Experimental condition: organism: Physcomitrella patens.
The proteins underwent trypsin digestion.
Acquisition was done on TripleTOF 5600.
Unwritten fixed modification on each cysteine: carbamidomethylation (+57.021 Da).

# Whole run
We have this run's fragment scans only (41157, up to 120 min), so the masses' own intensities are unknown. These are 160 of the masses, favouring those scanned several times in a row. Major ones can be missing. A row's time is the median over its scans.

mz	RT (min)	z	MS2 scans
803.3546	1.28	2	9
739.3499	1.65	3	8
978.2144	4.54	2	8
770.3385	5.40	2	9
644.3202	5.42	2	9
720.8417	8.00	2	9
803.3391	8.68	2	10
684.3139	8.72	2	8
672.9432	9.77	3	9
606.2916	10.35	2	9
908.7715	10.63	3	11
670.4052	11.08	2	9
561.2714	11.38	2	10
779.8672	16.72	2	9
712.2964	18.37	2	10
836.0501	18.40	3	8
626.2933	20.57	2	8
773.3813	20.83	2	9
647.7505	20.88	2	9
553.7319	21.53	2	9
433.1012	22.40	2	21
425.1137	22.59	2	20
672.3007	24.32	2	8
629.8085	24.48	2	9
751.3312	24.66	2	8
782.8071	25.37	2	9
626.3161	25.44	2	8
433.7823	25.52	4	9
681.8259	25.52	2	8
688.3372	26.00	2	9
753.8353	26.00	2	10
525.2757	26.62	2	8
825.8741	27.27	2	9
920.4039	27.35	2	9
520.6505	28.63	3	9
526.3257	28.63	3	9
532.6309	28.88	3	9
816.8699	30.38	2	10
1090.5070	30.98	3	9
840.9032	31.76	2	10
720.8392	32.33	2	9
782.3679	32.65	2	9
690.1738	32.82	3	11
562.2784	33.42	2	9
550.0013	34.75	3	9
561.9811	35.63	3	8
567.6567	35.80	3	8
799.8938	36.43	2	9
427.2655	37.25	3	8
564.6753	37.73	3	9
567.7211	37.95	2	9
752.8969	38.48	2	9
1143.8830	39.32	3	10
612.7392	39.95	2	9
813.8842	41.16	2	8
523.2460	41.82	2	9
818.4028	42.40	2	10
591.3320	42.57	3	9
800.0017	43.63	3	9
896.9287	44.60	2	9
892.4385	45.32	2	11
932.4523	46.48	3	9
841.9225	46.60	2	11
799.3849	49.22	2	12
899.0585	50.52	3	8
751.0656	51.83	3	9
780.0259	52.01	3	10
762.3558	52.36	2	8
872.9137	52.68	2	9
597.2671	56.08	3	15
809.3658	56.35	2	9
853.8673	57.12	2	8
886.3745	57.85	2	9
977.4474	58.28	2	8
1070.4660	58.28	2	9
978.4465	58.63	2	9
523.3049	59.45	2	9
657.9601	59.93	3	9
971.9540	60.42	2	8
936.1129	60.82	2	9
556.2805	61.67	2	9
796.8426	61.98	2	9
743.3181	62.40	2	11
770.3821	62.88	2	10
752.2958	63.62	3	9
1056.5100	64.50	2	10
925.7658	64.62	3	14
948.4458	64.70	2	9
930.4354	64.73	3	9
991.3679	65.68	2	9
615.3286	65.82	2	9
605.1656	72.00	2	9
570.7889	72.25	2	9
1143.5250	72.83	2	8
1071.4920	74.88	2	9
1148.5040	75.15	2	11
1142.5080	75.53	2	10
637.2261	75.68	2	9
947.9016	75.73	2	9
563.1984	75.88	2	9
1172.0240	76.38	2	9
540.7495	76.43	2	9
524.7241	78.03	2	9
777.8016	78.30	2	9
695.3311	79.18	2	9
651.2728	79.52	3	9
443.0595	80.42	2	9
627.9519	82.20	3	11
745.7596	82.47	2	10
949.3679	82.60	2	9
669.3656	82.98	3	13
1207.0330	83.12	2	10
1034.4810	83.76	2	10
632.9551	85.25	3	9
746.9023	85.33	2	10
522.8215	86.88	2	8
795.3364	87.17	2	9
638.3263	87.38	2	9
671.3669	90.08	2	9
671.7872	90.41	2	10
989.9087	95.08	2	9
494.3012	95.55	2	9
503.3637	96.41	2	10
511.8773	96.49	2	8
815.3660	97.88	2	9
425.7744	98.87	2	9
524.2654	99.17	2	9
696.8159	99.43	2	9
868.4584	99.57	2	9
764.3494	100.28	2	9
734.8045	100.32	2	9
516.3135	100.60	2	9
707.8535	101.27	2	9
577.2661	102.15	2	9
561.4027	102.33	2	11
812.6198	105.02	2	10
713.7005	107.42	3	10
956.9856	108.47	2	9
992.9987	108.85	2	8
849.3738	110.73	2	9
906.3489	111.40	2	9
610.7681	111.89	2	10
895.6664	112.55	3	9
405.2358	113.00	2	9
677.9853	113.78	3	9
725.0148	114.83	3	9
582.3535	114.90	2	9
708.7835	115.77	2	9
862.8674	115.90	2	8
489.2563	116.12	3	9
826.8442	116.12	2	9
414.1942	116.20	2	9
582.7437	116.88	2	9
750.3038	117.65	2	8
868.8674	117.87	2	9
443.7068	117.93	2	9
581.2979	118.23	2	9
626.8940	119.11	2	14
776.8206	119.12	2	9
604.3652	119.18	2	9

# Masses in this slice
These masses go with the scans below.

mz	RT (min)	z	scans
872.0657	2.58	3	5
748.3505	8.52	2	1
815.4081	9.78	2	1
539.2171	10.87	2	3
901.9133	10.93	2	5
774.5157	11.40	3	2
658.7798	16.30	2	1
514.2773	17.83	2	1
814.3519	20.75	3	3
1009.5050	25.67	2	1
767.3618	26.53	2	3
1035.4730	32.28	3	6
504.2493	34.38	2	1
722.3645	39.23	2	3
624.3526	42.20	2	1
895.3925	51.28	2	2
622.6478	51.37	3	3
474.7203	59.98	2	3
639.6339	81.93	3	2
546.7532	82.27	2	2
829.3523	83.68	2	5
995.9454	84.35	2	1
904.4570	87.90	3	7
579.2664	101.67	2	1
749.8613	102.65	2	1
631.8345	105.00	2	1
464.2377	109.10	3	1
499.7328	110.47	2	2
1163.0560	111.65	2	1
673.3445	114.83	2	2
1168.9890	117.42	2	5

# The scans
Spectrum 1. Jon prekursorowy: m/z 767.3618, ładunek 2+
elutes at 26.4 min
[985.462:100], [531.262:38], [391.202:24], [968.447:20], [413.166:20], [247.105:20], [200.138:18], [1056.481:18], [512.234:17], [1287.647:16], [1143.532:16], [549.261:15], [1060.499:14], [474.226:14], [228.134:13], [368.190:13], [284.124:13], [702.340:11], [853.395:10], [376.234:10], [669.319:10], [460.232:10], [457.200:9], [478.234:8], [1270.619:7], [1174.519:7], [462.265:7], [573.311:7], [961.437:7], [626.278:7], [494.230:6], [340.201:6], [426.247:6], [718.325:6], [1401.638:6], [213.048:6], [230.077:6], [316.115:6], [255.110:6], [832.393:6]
Proposed sequence: NLYSAPGEEVGGINN
Confidence in the match: 0.99
Peak annotations: y2 (247.105); y5 (474.226); y7 (702.340); y10 (985.462); y11 (1056.481); y12 (1143.532); b2 (228.134); b3 (391.202); b4 (478.234); b5 (549.261); b8 (832.393); b9 (961.437); b10 (1060.499); b12 (1174.519); b13 (1287.647); b14 (1401.638); y2-17 (230.077); y5-17 (457.200); y10-17 (968.447); b5-18 (531.262); b13-17 (1270.619); a2 (200.138); PGE internal (284.124); GEE internal (316.115); PGEE internal (413.166); PGEEV internal (512.234)

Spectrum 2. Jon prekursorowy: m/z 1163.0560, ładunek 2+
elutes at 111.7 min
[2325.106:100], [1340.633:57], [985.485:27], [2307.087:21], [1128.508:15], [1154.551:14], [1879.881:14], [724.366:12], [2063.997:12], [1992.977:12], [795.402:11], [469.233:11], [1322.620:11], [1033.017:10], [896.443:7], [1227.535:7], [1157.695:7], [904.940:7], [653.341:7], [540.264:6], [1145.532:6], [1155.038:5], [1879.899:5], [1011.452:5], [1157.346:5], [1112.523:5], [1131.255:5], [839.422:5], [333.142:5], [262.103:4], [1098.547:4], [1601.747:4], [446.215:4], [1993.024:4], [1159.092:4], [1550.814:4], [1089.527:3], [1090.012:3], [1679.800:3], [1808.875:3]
Proposed sequence: VSSGPGPAAATDTDLPIEEALANE
Confidence in the match: 0.90
Peak annotations: y2 (262.103); y3 (333.142); y9 (985.485); y10 (1098.547); y15 (1601.747); b9 (724.366); b10 (795.402); b11 (896.443); b13 (1112.523); b14 (1227.535); b15 (1340.633); b18 (1679.800); b19 (1808.875); b20 (1879.899); b21 (1992.977); b22 (2063.997); b15-18 (1322.620); precursor-17^2+ (1154.551); precursor (2325.106); PIEE internal (469.233); PIEEA internal (540.264)

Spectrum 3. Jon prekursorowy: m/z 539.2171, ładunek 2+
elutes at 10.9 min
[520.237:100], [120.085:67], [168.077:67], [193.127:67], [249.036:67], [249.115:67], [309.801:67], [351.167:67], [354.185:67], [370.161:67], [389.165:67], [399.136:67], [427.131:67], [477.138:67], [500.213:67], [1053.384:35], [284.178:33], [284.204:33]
Proposed sequence: unknown

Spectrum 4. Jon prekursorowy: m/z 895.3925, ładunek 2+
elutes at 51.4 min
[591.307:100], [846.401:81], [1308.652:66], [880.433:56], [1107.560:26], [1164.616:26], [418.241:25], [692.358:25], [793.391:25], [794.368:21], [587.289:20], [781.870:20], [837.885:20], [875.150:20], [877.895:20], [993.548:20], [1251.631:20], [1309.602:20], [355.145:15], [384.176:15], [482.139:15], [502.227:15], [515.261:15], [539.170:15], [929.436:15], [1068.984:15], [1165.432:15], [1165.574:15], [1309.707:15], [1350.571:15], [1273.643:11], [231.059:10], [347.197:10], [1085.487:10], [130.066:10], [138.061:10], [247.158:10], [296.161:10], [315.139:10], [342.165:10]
Proposed sequence: S[+79.9663]WQGSGNLSTTPFAEK
Confidence in the match: 0.90
Peak annotations: y3 (347.197); y5 (591.307); y6 (692.358); y8 (880.433); y10 (1107.560); y12 (1251.631); y13 (1308.652); b3 (482.139); b4 (539.170); precursor-98^2+ (846.401)

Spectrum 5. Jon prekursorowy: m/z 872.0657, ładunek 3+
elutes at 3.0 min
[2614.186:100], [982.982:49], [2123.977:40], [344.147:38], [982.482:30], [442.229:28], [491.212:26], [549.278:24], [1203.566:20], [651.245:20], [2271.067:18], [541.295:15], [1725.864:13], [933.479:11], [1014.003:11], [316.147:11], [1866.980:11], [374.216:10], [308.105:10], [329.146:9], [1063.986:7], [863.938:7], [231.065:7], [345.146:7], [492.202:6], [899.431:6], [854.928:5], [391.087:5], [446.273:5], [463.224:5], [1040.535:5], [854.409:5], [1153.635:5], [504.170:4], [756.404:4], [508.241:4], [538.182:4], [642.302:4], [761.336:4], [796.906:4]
Proposed sequence: DDLFCPVQGAIM[+15.9949]ITAS[+79.9663]HLPYNR
Confidence in the match: 0.65
Next best: DDLFCPVQGAIM[+15.9949]IT[+79.9663]ASHLPYNR (prob. 0.20)
Peak annotations, taking the likeliest candidate: y4 (549.278); y17^2+ (982.482); y18 (2123.977); y19 (2271.067); b2 (231.065); b3 (344.147); b4 (491.212); b5 (651.245); y9-98 (1040.535); y17-98^2+ (933.479); a3 (316.147); a4 (463.224); precursor (2614.186); y17^2+ isotope (982.982)

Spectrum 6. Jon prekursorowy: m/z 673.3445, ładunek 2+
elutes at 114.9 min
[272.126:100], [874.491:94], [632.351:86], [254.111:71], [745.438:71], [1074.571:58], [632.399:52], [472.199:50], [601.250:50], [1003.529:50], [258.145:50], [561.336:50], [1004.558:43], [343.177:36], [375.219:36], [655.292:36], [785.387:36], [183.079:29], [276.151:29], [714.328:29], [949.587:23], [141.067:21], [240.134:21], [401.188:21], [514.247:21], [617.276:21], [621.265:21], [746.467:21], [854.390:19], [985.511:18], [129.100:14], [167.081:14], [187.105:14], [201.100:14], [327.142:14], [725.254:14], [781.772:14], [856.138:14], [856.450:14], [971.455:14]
Proposed sequence: [+42.0106]-ASAAEELASVVEK
Confidence in the match: 0.99
Peak annotations: y2 (276.151); y3 (375.219); y6 (632.351); y7 (745.438); y8 (874.491); y9 (1003.529); y10 (1074.571); b3 (272.126); b5 (472.199); b6 (601.250); b7 (714.328); b10 (971.455); y1-18 (129.100); y2-18 (258.145); y9-18 (985.511); b2-18 (183.079); b3-18 (254.111); b9-18 (854.390); SV internal (187.105)

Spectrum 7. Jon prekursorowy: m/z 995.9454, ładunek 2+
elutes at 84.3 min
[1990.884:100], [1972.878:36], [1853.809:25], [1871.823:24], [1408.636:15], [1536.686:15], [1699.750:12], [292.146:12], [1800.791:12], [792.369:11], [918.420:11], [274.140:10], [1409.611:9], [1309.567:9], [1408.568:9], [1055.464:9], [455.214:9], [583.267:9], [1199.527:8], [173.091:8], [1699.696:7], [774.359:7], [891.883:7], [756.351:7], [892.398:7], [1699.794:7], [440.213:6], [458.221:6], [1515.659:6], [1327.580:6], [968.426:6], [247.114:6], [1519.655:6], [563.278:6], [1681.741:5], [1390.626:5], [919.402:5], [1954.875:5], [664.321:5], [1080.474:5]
Proposed sequence: TATTTSTQGSSGDNVQYTAT
Confidence in the match: 0.99
Peak annotations: y3 (292.146); y4 (455.214); y5 (583.267); y9 (968.426); y10 (1055.464); y12 (1199.527); y13 (1327.580); y15 (1515.659); b2 (173.091); b3 (274.140); b6 (563.278); b7 (664.321); b8 (792.369); b12 (1080.474); b14 (1309.567); b15 (1408.636); b16 (1536.686); b17 (1699.750); b18 (1800.791); b19 (1871.823); b5-18 (458.221); b8-18 (774.359); b10-18 (918.420); b10-17 (919.402); b15-18 (1390.626); b16-17 (1519.655); b17-18 (1681.741); b19-18 (1853.809); precursor (1990.884)

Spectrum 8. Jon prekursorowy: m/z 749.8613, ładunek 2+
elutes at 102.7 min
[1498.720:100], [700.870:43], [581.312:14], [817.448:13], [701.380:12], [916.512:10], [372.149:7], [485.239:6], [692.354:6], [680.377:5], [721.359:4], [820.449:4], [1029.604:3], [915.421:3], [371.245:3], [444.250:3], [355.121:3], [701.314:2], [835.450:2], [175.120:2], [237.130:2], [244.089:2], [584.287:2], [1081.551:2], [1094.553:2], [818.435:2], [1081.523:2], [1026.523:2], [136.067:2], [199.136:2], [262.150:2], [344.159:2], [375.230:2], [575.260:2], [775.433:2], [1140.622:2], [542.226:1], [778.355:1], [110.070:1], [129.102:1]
Proposed sequence: NEQLVHVHS[+79.9663]LSR
Confidence in the match: 0.99
Peak annotations: y1 (175.120); y2 (262.150); y3 (375.230); y4 (542.226); y6 (778.355); y7 (915.421); b2 (244.089); b3 (372.149); b4 (485.239); b6 (721.359); y4-98 (444.250); y5-98 (581.312); y6-98 (680.377); y7-98 (817.448); y8-98 (916.512); y9-98 (1029.604); b3-17 (355.121); b9-98 (1026.523); a3 (344.159); precursor-98^2+ (700.870); imm. H (110.070)

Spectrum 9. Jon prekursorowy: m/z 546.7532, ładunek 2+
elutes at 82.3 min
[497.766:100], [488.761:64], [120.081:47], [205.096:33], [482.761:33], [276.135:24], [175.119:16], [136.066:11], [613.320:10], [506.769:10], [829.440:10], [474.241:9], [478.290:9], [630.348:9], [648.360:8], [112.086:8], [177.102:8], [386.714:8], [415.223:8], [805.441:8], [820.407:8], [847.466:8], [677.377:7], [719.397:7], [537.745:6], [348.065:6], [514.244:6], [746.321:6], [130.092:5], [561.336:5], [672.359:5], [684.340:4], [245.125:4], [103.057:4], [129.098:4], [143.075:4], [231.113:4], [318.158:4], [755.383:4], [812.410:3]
Proposed sequence: FGAAS[+79.9663]TFRR
Confidence in the match: 0.50
Next best: FGAAST[+79.9663]FRR (prob. 0.50)
Peak annotations, taking the likeliest candidate: y1 (175.119); y3 (478.290); y5 (746.321); b2 (205.096); b3 (276.135); y4-18 (561.336); y5-98 (648.360); y6-98 (719.397); y8-98 (847.466); b8-98 (820.407); a2 (177.102); precursor-98^2+ (497.766); precursor-18^2+ (537.745); imm. R-17 (112.086); imm. F (120.081)

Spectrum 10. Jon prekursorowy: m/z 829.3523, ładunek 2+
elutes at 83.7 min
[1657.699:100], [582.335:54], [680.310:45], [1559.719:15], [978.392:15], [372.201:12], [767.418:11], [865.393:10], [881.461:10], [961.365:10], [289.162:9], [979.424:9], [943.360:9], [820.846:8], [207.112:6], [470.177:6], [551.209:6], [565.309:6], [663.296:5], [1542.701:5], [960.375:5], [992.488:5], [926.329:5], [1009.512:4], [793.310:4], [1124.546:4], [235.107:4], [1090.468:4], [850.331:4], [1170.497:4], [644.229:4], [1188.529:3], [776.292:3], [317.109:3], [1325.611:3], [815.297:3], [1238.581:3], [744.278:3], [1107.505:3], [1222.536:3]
Proposed sequence: SFSNDQNGQPLT[+79.9663]NR
Confidence in the match: 0.99
Peak annotations: y2 (289.162); y3 (470.177); y5 (680.310); y7 (865.393); y8 (979.424); y9 (1107.505); y10 (1222.536); b2 (235.107); b5 (551.209); b7 (793.310); b8 (850.331); b9 (978.392); b11 (1188.529); y3-98 (372.201); y5-98 (582.335); y7-98 (767.418); y8-98 (881.461); y9-98 (1009.512); y9-17 (1090.468); y10-98 (1124.546); y11-98 (1238.581); y12-98 (1325.611); b7-17 (776.292); b9-18 (960.375); b9-17 (961.365); a2 (207.112); precursor-17^2+ (820.846); precursor (1657.699); SND internal (317.109)

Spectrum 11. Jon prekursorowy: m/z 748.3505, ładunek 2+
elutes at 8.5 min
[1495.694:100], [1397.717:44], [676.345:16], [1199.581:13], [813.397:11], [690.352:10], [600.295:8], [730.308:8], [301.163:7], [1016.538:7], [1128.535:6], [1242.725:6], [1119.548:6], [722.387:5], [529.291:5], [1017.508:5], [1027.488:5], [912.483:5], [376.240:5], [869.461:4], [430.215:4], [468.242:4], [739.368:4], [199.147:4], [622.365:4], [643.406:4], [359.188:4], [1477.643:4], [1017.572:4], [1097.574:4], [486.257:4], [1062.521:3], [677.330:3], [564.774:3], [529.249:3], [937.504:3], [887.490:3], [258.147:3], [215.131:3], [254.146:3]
Proposed sequence: VVATDVHFVEGS[+79.9663]R
Confidence in the match: 0.99
Peak annotations: b2 (199.147); b5 (486.257); b7 (722.387); b8 (869.461); b10 (1097.574); y3-98 (301.163); y4-98 (430.215); y6-98 (676.345); y7-98 (813.397); y8-98 (912.483); y9-98 (1027.488); y10-98 (1128.535); y10-98^2+ (564.774); y11-98 (1199.581); y11-98^2+ (600.295); b5-18 (468.242)

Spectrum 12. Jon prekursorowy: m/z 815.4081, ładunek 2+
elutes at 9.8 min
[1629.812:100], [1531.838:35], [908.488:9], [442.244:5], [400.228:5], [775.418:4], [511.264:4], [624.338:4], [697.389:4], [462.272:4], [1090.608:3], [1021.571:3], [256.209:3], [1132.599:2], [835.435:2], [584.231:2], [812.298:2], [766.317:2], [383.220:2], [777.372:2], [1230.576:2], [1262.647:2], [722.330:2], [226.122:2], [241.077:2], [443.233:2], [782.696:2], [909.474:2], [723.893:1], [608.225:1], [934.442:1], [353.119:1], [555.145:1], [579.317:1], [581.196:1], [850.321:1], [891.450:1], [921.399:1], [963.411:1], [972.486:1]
Proposed sequence: LRGDS[+79.9663]LPNPSIPQR
Confidence in the match: 0.90
Peak annotations: y3 (400.228); y6 (697.389); y8 (908.488); y9 (1021.571); b4 (442.244); b11 (1230.576); y8-17 (891.450); y10-98 (1090.608); y12-98 (1262.647); b5-98 (511.264); b6-98 (624.338); b8-98 (835.435); b11-98 (1132.599)

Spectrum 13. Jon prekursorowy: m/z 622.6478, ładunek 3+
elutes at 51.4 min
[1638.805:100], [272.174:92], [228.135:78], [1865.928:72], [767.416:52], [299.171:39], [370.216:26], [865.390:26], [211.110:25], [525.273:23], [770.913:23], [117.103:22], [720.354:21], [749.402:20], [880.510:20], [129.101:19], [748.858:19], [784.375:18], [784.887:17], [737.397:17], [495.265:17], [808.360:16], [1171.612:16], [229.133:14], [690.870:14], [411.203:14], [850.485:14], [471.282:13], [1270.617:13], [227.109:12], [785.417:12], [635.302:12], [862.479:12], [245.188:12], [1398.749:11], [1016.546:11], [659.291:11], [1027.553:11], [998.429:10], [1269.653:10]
Proposed sequence: VQAAGGLGSFLGGKPSS[+79.9663]PR
Confidence in the match: 0.85
Next best: VQAAGGLGSFLGGKPS[+79.9663]SPR (prob. 0.10)
Peak annotations, taking the likeliest candidate: y2 (272.174); y7 (808.360); y8 (865.390); y12^2+ (635.302); y14^2+ (720.354); y15^2+ (748.858); y16^2+ (784.375); y17 (1638.805); b2 (228.135); b3 (299.171); y5-98 (525.273); y8-98 (767.416); y9-98 (880.510); y10-98 (1027.553); y12-98 (1171.612); y15-98 (1398.749); y17-98^2+ (770.913); b2-17 (211.110); precursor (1865.928)

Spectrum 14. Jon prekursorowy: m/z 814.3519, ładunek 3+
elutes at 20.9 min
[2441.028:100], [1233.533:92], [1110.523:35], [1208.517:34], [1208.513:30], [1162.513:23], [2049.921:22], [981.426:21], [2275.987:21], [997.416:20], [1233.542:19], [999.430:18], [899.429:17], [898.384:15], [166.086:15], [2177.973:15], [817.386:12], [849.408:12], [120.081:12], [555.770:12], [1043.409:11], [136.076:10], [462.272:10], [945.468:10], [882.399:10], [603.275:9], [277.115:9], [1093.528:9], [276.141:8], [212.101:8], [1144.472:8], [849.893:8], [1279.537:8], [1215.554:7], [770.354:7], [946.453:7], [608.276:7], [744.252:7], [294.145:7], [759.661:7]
Proposed sequence: GGDLTTHSETYAPNPRPDS[+79.9663]AQF
Confidence in the match: 0.90
Peak annotations: y1 (166.086); y2 (294.145); y6 (744.252); y8 (997.416); y10 (1208.513); y11 (1279.537); b9 (898.384); b10 (999.430); b11 (1162.513); b12 (1233.542); b16^2+ (849.408); b21 (2275.987); y2-17 (277.115); y8-98 (899.429); y10-98 (1110.523); y10-98^2+ (555.770); b10-18 (981.426); b11-18 (1144.472); b12-18^2+ (608.276); b20-98 (2049.921); b21-98 (2177.973); imm. F (120.081); imm. Y (136.076)

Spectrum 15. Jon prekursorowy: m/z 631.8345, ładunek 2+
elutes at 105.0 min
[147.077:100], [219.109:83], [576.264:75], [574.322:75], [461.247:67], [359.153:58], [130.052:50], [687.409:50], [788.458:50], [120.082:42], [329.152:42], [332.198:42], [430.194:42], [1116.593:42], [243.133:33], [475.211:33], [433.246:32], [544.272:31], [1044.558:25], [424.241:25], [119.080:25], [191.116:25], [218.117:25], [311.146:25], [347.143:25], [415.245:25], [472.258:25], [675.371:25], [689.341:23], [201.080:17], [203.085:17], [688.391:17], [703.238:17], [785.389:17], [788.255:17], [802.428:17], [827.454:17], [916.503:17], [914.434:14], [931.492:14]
Proposed sequence: AFIELLTQEAQ
Confidence in the match: 0.99
Peak annotations: y1 (147.077); y2 (218.117); y4 (475.211); y5 (576.264); y6 (689.341); y7 (802.428); y9 (1044.558); b2 (219.109); b3 (332.198); b4 (461.247); b5 (574.322); b6 (687.409); b7 (788.458); b8 (916.503); b10 (1116.593); y1-17 (130.052); y3-18 (329.152); y7-17 (785.389); y8-17 (914.434); a2 (191.116); a4 (433.246); IE internal (243.133); TQEA internal (430.194); imm. F (120.082)

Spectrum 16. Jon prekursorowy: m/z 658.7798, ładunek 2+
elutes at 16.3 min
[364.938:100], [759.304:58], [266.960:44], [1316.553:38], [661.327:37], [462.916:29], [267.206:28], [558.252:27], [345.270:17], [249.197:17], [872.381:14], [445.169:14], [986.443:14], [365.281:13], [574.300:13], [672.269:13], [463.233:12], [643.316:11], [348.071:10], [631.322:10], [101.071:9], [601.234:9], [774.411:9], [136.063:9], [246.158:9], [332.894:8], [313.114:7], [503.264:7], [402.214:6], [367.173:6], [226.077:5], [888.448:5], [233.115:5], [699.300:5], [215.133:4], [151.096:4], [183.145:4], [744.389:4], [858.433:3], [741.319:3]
Proposed sequence: DSQNLSATSS[+79.9663]AR
Confidence in the match: 0.60
Next best: DSQNLSATS[+79.9663]SAR (prob. 0.35)
Peak annotations, taking the likeliest candidate: y2 (246.158); y5 (601.234); y6 (672.269); y7 (759.304); y8 (872.381); y9 (986.443); b4 (445.169); b5 (558.252); y4-98 (402.214); y5-98 (503.264); y6-98 (574.300); y7-98 (661.327); y8-98 (774.411); y9-98 (888.448); b3-18 (313.114); b7-17 (699.300); precursor (1316.553); imm. Q (101.071)

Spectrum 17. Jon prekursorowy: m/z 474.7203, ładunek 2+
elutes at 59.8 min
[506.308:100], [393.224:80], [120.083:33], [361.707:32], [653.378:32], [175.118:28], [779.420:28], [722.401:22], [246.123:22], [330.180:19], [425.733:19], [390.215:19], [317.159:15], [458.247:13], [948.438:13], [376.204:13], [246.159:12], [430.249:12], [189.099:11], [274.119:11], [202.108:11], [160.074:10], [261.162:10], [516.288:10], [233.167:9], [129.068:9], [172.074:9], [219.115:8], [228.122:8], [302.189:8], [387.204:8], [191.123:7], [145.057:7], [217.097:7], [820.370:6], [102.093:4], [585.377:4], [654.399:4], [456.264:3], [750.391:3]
Proposed sequence: AGS[+79.9663]FLFAR
Confidence in the match: 0.99
Peak annotations: y1 (175.118); y2 (246.159); y3 (393.224); y4 (506.308); y5 (653.378); y6 (820.370); b2 (129.068); y3-17 (376.204); y6-98 (722.401); y6-98^2+ (361.707); y7-98 (779.420); y7-98^2+ (390.215); b5-98 (458.247); precursor-98^2+ (425.733); precursor (948.438); imm. F (120.083)

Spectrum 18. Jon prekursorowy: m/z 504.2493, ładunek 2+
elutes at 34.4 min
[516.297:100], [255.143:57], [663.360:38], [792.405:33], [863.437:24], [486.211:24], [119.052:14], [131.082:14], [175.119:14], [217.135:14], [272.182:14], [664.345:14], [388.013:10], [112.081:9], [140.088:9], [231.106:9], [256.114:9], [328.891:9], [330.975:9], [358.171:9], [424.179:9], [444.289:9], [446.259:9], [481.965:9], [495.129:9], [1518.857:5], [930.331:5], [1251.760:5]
Proposed sequence: GSAEFPFPR
Confidence in the match: 0.99
Peak annotations: y1 (175.119); y4 (516.297); y5 (663.360); y6 (792.405); y7 (863.437); y2-17 (255.143)

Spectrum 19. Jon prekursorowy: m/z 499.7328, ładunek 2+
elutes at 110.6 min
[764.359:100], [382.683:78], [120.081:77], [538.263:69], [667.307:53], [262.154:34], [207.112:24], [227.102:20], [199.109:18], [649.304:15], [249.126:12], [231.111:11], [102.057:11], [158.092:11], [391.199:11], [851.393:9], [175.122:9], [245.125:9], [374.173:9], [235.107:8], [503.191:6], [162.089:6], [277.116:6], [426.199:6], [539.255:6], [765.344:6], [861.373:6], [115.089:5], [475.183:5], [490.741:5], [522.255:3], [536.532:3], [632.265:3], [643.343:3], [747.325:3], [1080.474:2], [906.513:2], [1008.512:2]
Proposed sequence: FSPEFESR
Confidence in the match: 0.99
Peak annotations: y1 (175.122); y2 (262.154); y3 (391.199); y4 (538.263); y5 (667.307); y6 (764.359); y6^2+ (382.683); y7 (851.393); y7^2+ (426.199); b2 (235.107); y1-17 (158.092); y2-17 (245.125); y3-17 (374.173); y5-18 (649.304); y6-17 (747.325); a2 (207.112); PE-28 internal (199.109); PE internal (227.102); imm. E (102.057); imm. F (120.081)

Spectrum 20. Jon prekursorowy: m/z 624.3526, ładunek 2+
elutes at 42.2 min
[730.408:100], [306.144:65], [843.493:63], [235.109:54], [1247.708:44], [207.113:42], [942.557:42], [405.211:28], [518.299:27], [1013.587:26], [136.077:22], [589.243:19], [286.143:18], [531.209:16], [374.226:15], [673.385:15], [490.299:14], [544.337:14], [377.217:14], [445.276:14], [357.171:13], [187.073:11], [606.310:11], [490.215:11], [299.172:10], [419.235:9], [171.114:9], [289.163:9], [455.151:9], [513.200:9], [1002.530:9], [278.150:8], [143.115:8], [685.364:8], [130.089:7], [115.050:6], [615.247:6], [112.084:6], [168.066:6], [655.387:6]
Proposed sequence: AYAVLGEVAQVK
Confidence in the match: 0.99
Peak annotations: y4 (445.276); y5 (544.337); y6 (673.385); y7 (730.408); y8 (843.493); y9 (942.557); y10 (1013.587); b2 (235.109); b3 (306.144); b4 (405.211); b5 (518.299); b10 (1002.530); y6-18 (655.387); a2 (207.113); a3 (278.150); a4 (377.217); a5 (490.299); AV internal (171.114); GE internal (187.073); VAQ internal (299.172); imm. Y (136.077)

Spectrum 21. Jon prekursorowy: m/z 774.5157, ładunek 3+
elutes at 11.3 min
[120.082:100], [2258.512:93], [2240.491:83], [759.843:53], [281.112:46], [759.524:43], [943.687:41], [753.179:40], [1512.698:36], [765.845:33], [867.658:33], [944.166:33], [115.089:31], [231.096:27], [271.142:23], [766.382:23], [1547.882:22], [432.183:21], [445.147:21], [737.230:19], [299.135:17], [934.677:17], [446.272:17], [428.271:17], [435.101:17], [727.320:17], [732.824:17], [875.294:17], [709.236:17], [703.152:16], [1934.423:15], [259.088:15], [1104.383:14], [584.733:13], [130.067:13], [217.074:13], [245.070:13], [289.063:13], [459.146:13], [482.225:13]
Proposed sequence: unknown

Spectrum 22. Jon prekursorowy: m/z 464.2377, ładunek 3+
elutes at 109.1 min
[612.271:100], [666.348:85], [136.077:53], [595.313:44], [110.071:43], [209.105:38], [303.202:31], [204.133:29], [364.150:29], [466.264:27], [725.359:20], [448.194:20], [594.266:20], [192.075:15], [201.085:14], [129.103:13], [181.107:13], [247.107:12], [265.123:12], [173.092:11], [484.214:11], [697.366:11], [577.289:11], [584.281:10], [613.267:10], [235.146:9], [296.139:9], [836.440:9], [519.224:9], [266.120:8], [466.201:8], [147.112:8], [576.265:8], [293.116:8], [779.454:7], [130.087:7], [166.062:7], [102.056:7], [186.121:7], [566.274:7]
Proposed sequence: AHSSTAGIAEYVGK
Confidence in the match: 0.99
Peak annotations: y1 (147.112); y2 (204.133); y3 (303.202); y4 (466.264); y5 (595.313); y6 (666.348); y8 (836.440); b2 (209.105); b3 (296.139); b5 (484.214); b7 (612.271); b8 (725.359); y1-18 (129.103); y1-17 (130.087); y5-18 (577.289); b5-18 (466.201); b7-18 (594.266); a2 (181.107); a7 (584.281); a8 (697.366); TA internal (173.092); AE internal (201.085); AEY internal (364.150); imm. E (102.056); imm. H (110.071); imm. Y (136.077)

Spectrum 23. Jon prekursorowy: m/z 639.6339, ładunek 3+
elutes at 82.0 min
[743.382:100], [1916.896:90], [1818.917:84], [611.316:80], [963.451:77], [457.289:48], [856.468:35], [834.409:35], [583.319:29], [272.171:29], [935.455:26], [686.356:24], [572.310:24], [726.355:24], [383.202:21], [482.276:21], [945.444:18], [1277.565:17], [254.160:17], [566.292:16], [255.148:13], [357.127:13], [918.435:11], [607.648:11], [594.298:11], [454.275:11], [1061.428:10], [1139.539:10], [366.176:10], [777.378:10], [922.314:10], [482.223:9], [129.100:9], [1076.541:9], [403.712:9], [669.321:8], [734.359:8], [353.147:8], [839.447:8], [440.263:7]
Proposed sequence: RPEVEPS[+79.9663]GELGNDGKPR
Confidence in the match: 0.99
Peak annotations: y2 (272.171); y4 (457.289); y5 (572.310); y6 (686.356); y7 (743.382); y8 (856.468); b2 (254.160); b3 (383.202); b4 (482.276); b5 (611.316); b9 (1061.428); y2-17 (255.148); y4-17 (440.263); y6-17 (669.321); y7-17 (726.355); y8-17 (839.447); b3-17 (366.176); b5-17 (594.298); b7-98 (777.378); b8-98 (834.409); b9-98 (963.451); b9-98^2+ (482.223); b10-98 (1076.541); a4 (454.275); a5 (583.319)

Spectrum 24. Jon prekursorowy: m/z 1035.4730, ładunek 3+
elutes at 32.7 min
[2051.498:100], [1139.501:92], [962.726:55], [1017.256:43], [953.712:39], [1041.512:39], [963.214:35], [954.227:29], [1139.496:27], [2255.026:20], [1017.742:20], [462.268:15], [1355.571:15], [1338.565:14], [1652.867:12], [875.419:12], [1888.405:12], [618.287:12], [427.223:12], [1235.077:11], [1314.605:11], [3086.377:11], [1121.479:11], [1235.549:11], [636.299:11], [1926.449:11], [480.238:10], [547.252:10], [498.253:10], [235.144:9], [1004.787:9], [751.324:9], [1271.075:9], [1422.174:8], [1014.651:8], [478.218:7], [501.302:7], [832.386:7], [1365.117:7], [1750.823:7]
Proposed sequence: VYNTSADVTM[+15.9949]DAAPTVEAIPSTDAS[+79.9663]PEKK
Confidence in the match: 0.75
Next best: VYNTSADVTM[+15.9949]DAAPTVEAIPST[+79.9663]DASPEKK (prob. 0.10); VYNTSADVTM[+15.9949]DAAPTVEAIPS[+79.9663]TDASPEKK (prob. 0.05)
Peak annotations, taking the likeliest candidate: y4 (501.302); y8^2+ (478.218); y10 (1139.496); y16^2+ (875.419); y21 (2255.026); y23^2+ (1235.077); b6 (636.299); b7 (751.324); b13 (1355.571); y10-98 (1041.512); y10-18 (1121.479); y11-17 (1235.549); b5-18 (547.252); b6-18 (618.287); b8-18 (832.386); b13-17 (1338.565); a2 (235.144); PTVEA internal (498.253)

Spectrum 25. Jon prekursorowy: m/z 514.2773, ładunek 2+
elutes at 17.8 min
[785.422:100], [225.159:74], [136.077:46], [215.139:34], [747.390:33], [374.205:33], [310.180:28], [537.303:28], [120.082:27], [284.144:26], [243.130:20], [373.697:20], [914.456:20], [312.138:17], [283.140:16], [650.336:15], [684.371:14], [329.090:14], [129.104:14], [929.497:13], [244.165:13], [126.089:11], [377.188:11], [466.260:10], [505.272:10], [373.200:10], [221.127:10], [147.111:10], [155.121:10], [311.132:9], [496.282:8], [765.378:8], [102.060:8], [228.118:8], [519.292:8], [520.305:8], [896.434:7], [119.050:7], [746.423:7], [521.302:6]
Proposed sequence: LETFAGVYK
Confidence in the match: 0.99
Peak annotations: y1 (147.111); y2 (310.180); y4 (466.260); y5 (537.303); y6 (684.371); y7 (785.422); y8 (914.456); b2 (243.130); y8-18 (896.434); a2 (215.139); precursor-18^2+ (505.272); imm. F (120.082); imm. Y (136.077)

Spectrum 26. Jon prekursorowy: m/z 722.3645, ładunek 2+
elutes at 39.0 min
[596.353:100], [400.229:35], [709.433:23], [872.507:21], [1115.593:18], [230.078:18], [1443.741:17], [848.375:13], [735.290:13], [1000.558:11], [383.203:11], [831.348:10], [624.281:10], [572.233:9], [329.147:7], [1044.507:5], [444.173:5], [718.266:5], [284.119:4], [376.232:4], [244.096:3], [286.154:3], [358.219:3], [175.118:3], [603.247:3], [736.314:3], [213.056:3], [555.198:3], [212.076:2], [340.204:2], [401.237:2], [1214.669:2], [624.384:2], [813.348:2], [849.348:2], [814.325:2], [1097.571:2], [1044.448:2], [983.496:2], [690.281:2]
Proposed sequence: DNVDQYIPVPQR
Confidence in the match: 0.99
Peak annotations: y1 (175.118); y3 (400.229); y5 (596.353); y6 (709.433); y7 (872.507); y8 (1000.558); y9 (1115.593); y10 (1214.669); b2 (230.078); b3 (329.147); b4 (444.173); b5 (572.233); b6 (735.290); b7 (848.375); b9 (1044.507); y2-17 (286.154); y3-17 (383.203); y9-18 (1097.571); b5-17 (555.198); b6-17 (718.266); b7-17 (831.348)

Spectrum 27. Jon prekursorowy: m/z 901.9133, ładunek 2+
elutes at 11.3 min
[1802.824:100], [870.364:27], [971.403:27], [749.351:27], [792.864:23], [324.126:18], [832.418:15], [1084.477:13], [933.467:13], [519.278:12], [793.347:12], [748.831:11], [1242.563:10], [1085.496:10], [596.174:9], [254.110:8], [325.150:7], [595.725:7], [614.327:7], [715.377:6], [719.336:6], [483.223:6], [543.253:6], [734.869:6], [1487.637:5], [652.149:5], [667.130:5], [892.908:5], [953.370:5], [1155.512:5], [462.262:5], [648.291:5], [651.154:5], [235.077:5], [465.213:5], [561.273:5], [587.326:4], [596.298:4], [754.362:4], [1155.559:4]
Proposed sequence: AFPSSASAITPSS[+79.9663]PTSSK
Confidence in the match: 0.65
Next best: AFPSSASAITPS[+79.9663]SPTSSK (prob. 0.20)
Peak annotations, taking the likeliest candidate: y5 (519.278); y8 (870.364); y9 (971.403); y10 (1084.477); y11 (1155.512); y12 (1242.563); y15 (1487.637); y16^2+ (792.864); b6 (561.273); b7 (648.291); b8 (719.336); b9 (832.418); b10 (933.467); b6-18 (543.253); precursor-18^2+ (892.908); precursor (1802.824)

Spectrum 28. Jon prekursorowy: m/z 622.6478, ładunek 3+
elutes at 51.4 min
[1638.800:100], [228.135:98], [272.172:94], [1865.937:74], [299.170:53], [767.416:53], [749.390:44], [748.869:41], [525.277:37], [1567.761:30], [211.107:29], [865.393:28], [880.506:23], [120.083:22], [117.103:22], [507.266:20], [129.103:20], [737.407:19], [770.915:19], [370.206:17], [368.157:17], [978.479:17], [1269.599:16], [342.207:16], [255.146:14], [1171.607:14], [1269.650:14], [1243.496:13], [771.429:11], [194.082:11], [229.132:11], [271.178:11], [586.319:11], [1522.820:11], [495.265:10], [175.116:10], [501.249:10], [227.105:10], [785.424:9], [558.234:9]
Same precursor as scan 13 and at about the same time. The peaks in common include scan 13's b2, b3, y2, y8, y15^2+ and y17.
Proposed sequence: VQAAGGLGSFLGGKPSS[+79.9663]PR
Confidence in the match: 0.85
Next best: VQAAGGLGSFLGGKPS[+79.9663]SPR (prob. 0.15)
Peak annotations, taking the likeliest candidate: y1 (175.116); y2 (272.172); y8 (865.393); y9 (978.479); y12 (1269.599); y15^2+ (748.869); y16 (1567.761); y17 (1638.800); b2 (228.135); b3 (299.170); b4 (370.206); y2-17 (255.146); y5-98 (525.277); y8-98 (767.416); y9-98 (880.506); y12-98 (1171.607); y12-98^2+ (586.319); y17-98^2+ (770.915); b2-17 (211.107); a3 (271.178); precursor (1865.937); imm. F (120.083)

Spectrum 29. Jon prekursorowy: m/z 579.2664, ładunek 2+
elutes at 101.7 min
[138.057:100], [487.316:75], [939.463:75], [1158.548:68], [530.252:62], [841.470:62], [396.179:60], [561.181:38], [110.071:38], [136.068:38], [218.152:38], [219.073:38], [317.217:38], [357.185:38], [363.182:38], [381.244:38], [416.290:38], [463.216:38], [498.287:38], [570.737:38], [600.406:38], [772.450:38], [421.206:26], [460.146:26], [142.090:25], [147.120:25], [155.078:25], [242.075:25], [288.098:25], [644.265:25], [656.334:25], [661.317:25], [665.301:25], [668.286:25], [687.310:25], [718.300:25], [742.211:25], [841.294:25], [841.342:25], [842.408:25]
Proposed sequence: AM[+15.9949]S[+79.9663]GDLAVVAK
Confidence in the match: 0.99
Peak annotations: y2 (218.152); y3 (317.217); y4 (416.290); y5 (487.316); y6 (600.406); y8 (772.450); y9 (939.463); y9-98 (841.470); b3-98 (288.098); b5-98 (460.146); b7-98 (644.265); b9-98 (842.408)

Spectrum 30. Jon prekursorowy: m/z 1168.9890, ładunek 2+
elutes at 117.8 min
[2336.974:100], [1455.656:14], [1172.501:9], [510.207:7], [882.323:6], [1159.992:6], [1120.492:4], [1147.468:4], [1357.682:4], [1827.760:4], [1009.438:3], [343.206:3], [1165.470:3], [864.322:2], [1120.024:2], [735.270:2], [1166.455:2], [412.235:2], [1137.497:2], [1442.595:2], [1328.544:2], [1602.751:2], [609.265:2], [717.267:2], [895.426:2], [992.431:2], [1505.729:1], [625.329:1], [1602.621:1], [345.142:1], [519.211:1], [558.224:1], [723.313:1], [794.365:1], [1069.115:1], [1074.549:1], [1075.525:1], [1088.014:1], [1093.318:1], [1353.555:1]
Proposed sequence: DTGASSSEM[+15.9949]PSVYNTANVS[+79.9663]PAR
Confidence in the match: 0.99
Peak annotations: y3 (343.206); y4 (510.207); y5 (609.265); y6 (723.313); y7 (794.365); y9 (1009.438); y10 (1172.501); y13 (1455.656); b4 (345.142); b6 (519.211); b8 (735.270); b9 (882.323); b12 (1165.470); b13 (1328.544); b14 (1442.595); b18 (1827.760); y4-98 (412.235); y6-98 (625.329); y9-17 (992.431); y10-98 (1074.549); y13-98 (1357.682); b8-18 (717.267); b12-18 (1147.468); precursor-18^2+ (1159.992); precursor (2336.974)

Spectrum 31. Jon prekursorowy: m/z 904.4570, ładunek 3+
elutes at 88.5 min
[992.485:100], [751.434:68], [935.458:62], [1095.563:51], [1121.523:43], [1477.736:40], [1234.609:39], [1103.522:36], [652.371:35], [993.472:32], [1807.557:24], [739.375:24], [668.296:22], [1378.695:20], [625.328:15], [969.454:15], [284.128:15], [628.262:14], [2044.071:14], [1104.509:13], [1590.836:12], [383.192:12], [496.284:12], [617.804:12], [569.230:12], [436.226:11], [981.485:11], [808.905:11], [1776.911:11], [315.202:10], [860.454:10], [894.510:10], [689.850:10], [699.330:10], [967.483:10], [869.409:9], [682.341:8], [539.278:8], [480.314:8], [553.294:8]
Proposed sequence: VGVDPALVSEGAPEGVIEGPAVVSS[+79.9663]PAK
Confidence in the match: 0.60
Next best: VGVDPALVSEGAPEGVIEGPAVVS[+79.9663]SPAK (prob. 0.30)
Peak annotations, taking the likeliest candidate: y3 (315.202); y5 (569.230); y6 (668.296); y9 (935.458); y10 (992.485); y11 (1121.523); y12 (1234.609); y12^2+ (617.804); y16^2+ (808.905); b6 (539.278); b7 (652.371); b8 (751.434); b12 (1095.563); b15 (1378.695); b16 (1477.736); b17 (1590.836); b19 (1776.911); b22 (2044.071); y10-98 (894.510); y11-18 (1103.522); y11-17 (1104.509); VDPA internal (383.192)

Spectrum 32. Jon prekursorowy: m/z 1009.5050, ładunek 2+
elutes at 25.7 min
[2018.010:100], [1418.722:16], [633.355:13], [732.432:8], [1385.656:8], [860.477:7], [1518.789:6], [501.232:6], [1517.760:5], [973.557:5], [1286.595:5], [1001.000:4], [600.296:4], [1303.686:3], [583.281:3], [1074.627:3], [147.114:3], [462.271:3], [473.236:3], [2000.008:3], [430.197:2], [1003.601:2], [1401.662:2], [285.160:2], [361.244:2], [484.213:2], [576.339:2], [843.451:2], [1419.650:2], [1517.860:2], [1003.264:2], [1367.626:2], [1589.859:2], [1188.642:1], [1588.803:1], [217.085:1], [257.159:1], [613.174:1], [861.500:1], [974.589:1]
Proposed sequence: SEVNAVDDNTLQVGSQTIK
Confidence in the match: 0.99
Peak annotations: y1 (147.114); y3 (361.244); y5 (576.339); y6 (633.355); y7 (732.432); y8 (860.477); y9 (973.557); y10 (1074.627); y11 (1188.642); y12 (1303.686); y13 (1418.722); y14 (1517.760); y15 (1588.803); b2 (217.085); b4 (430.197); b5 (501.232); b6 (600.296); b12 (1286.595); b13 (1385.656); y8-17 (843.451); y13-17 (1401.662); b5-17 (484.213); b6-17 (583.281); b13-18 (1367.626); a5 (473.236); precursor-17^2+ (1001.000); precursor (2018.010)

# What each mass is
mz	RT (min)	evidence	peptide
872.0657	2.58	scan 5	DDLFCPVQGAIM[+15.9949]ITAS[+79.9663]HLPYNR (site uncertain)
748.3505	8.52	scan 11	VVATDVHFVEGS[+79.9663]R
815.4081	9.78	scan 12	LRGDS[+79.9663]LPNPSIPQR
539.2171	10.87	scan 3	unlabelled
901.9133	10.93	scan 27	AFPSSASAITPSS[+79.9663]PTSSK (site uncertain)
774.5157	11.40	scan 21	unlabelled
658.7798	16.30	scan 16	DSQNLSATSS[+79.9663]AR (site uncertain)
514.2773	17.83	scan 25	LETFAGVYK
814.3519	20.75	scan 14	GGDLTTHSETYAPNPRPDS[+79.9663]AQF
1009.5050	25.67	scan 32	SEVNAVDDNTLQVGSQTIK
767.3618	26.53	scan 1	NLYSAPGEEVGGINN
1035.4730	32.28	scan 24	VYNTSADVTM[+15.9949]DAAPTVEAIPSTDAS[+79.9663]PEKK (site uncertain)
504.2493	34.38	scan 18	GSAEFPFPR
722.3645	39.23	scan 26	DNVDQYIPVPQR
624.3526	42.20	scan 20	AYAVLGEVAQVK
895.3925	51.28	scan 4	S[+79.9663]WQGSGNLSTTPFAEK
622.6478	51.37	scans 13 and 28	VQAAGGLGSFLGGKPSS[+79.9663]PR (site uncertain)
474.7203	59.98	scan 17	AGS[+79.9663]FLFAR
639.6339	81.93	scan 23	RPEVEPS[+79.9663]GELGNDGKPR
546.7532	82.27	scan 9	FGAAS[+79.9663]TFRR (site uncertain)
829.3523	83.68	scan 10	SFSNDQNGQPLT[+79.9663]NR
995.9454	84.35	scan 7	TATTTSTQGSSGDNVQYTAT
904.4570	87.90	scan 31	VGVDPALVSEGAPEGVIEGPAVVSS[+79.9663]PAK (site uncertain)
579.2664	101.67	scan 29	AM[+15.9949]S[+79.9663]GDLAVVAK
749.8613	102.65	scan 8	NEQLVHVHS[+79.9663]LSR
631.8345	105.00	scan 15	AFIELLTQEAQ
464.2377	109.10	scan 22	AHSSTAGIAEYVGK
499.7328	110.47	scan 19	FSPEFESR
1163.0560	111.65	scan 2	VSSGPGPAAATDTDLPIEEALANE
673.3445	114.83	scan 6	[+42.0106]-ASAAEELASVVEK
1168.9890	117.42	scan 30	DTGASSSEM[+15.9949]PSVYNTANVS[+79.9663]PAR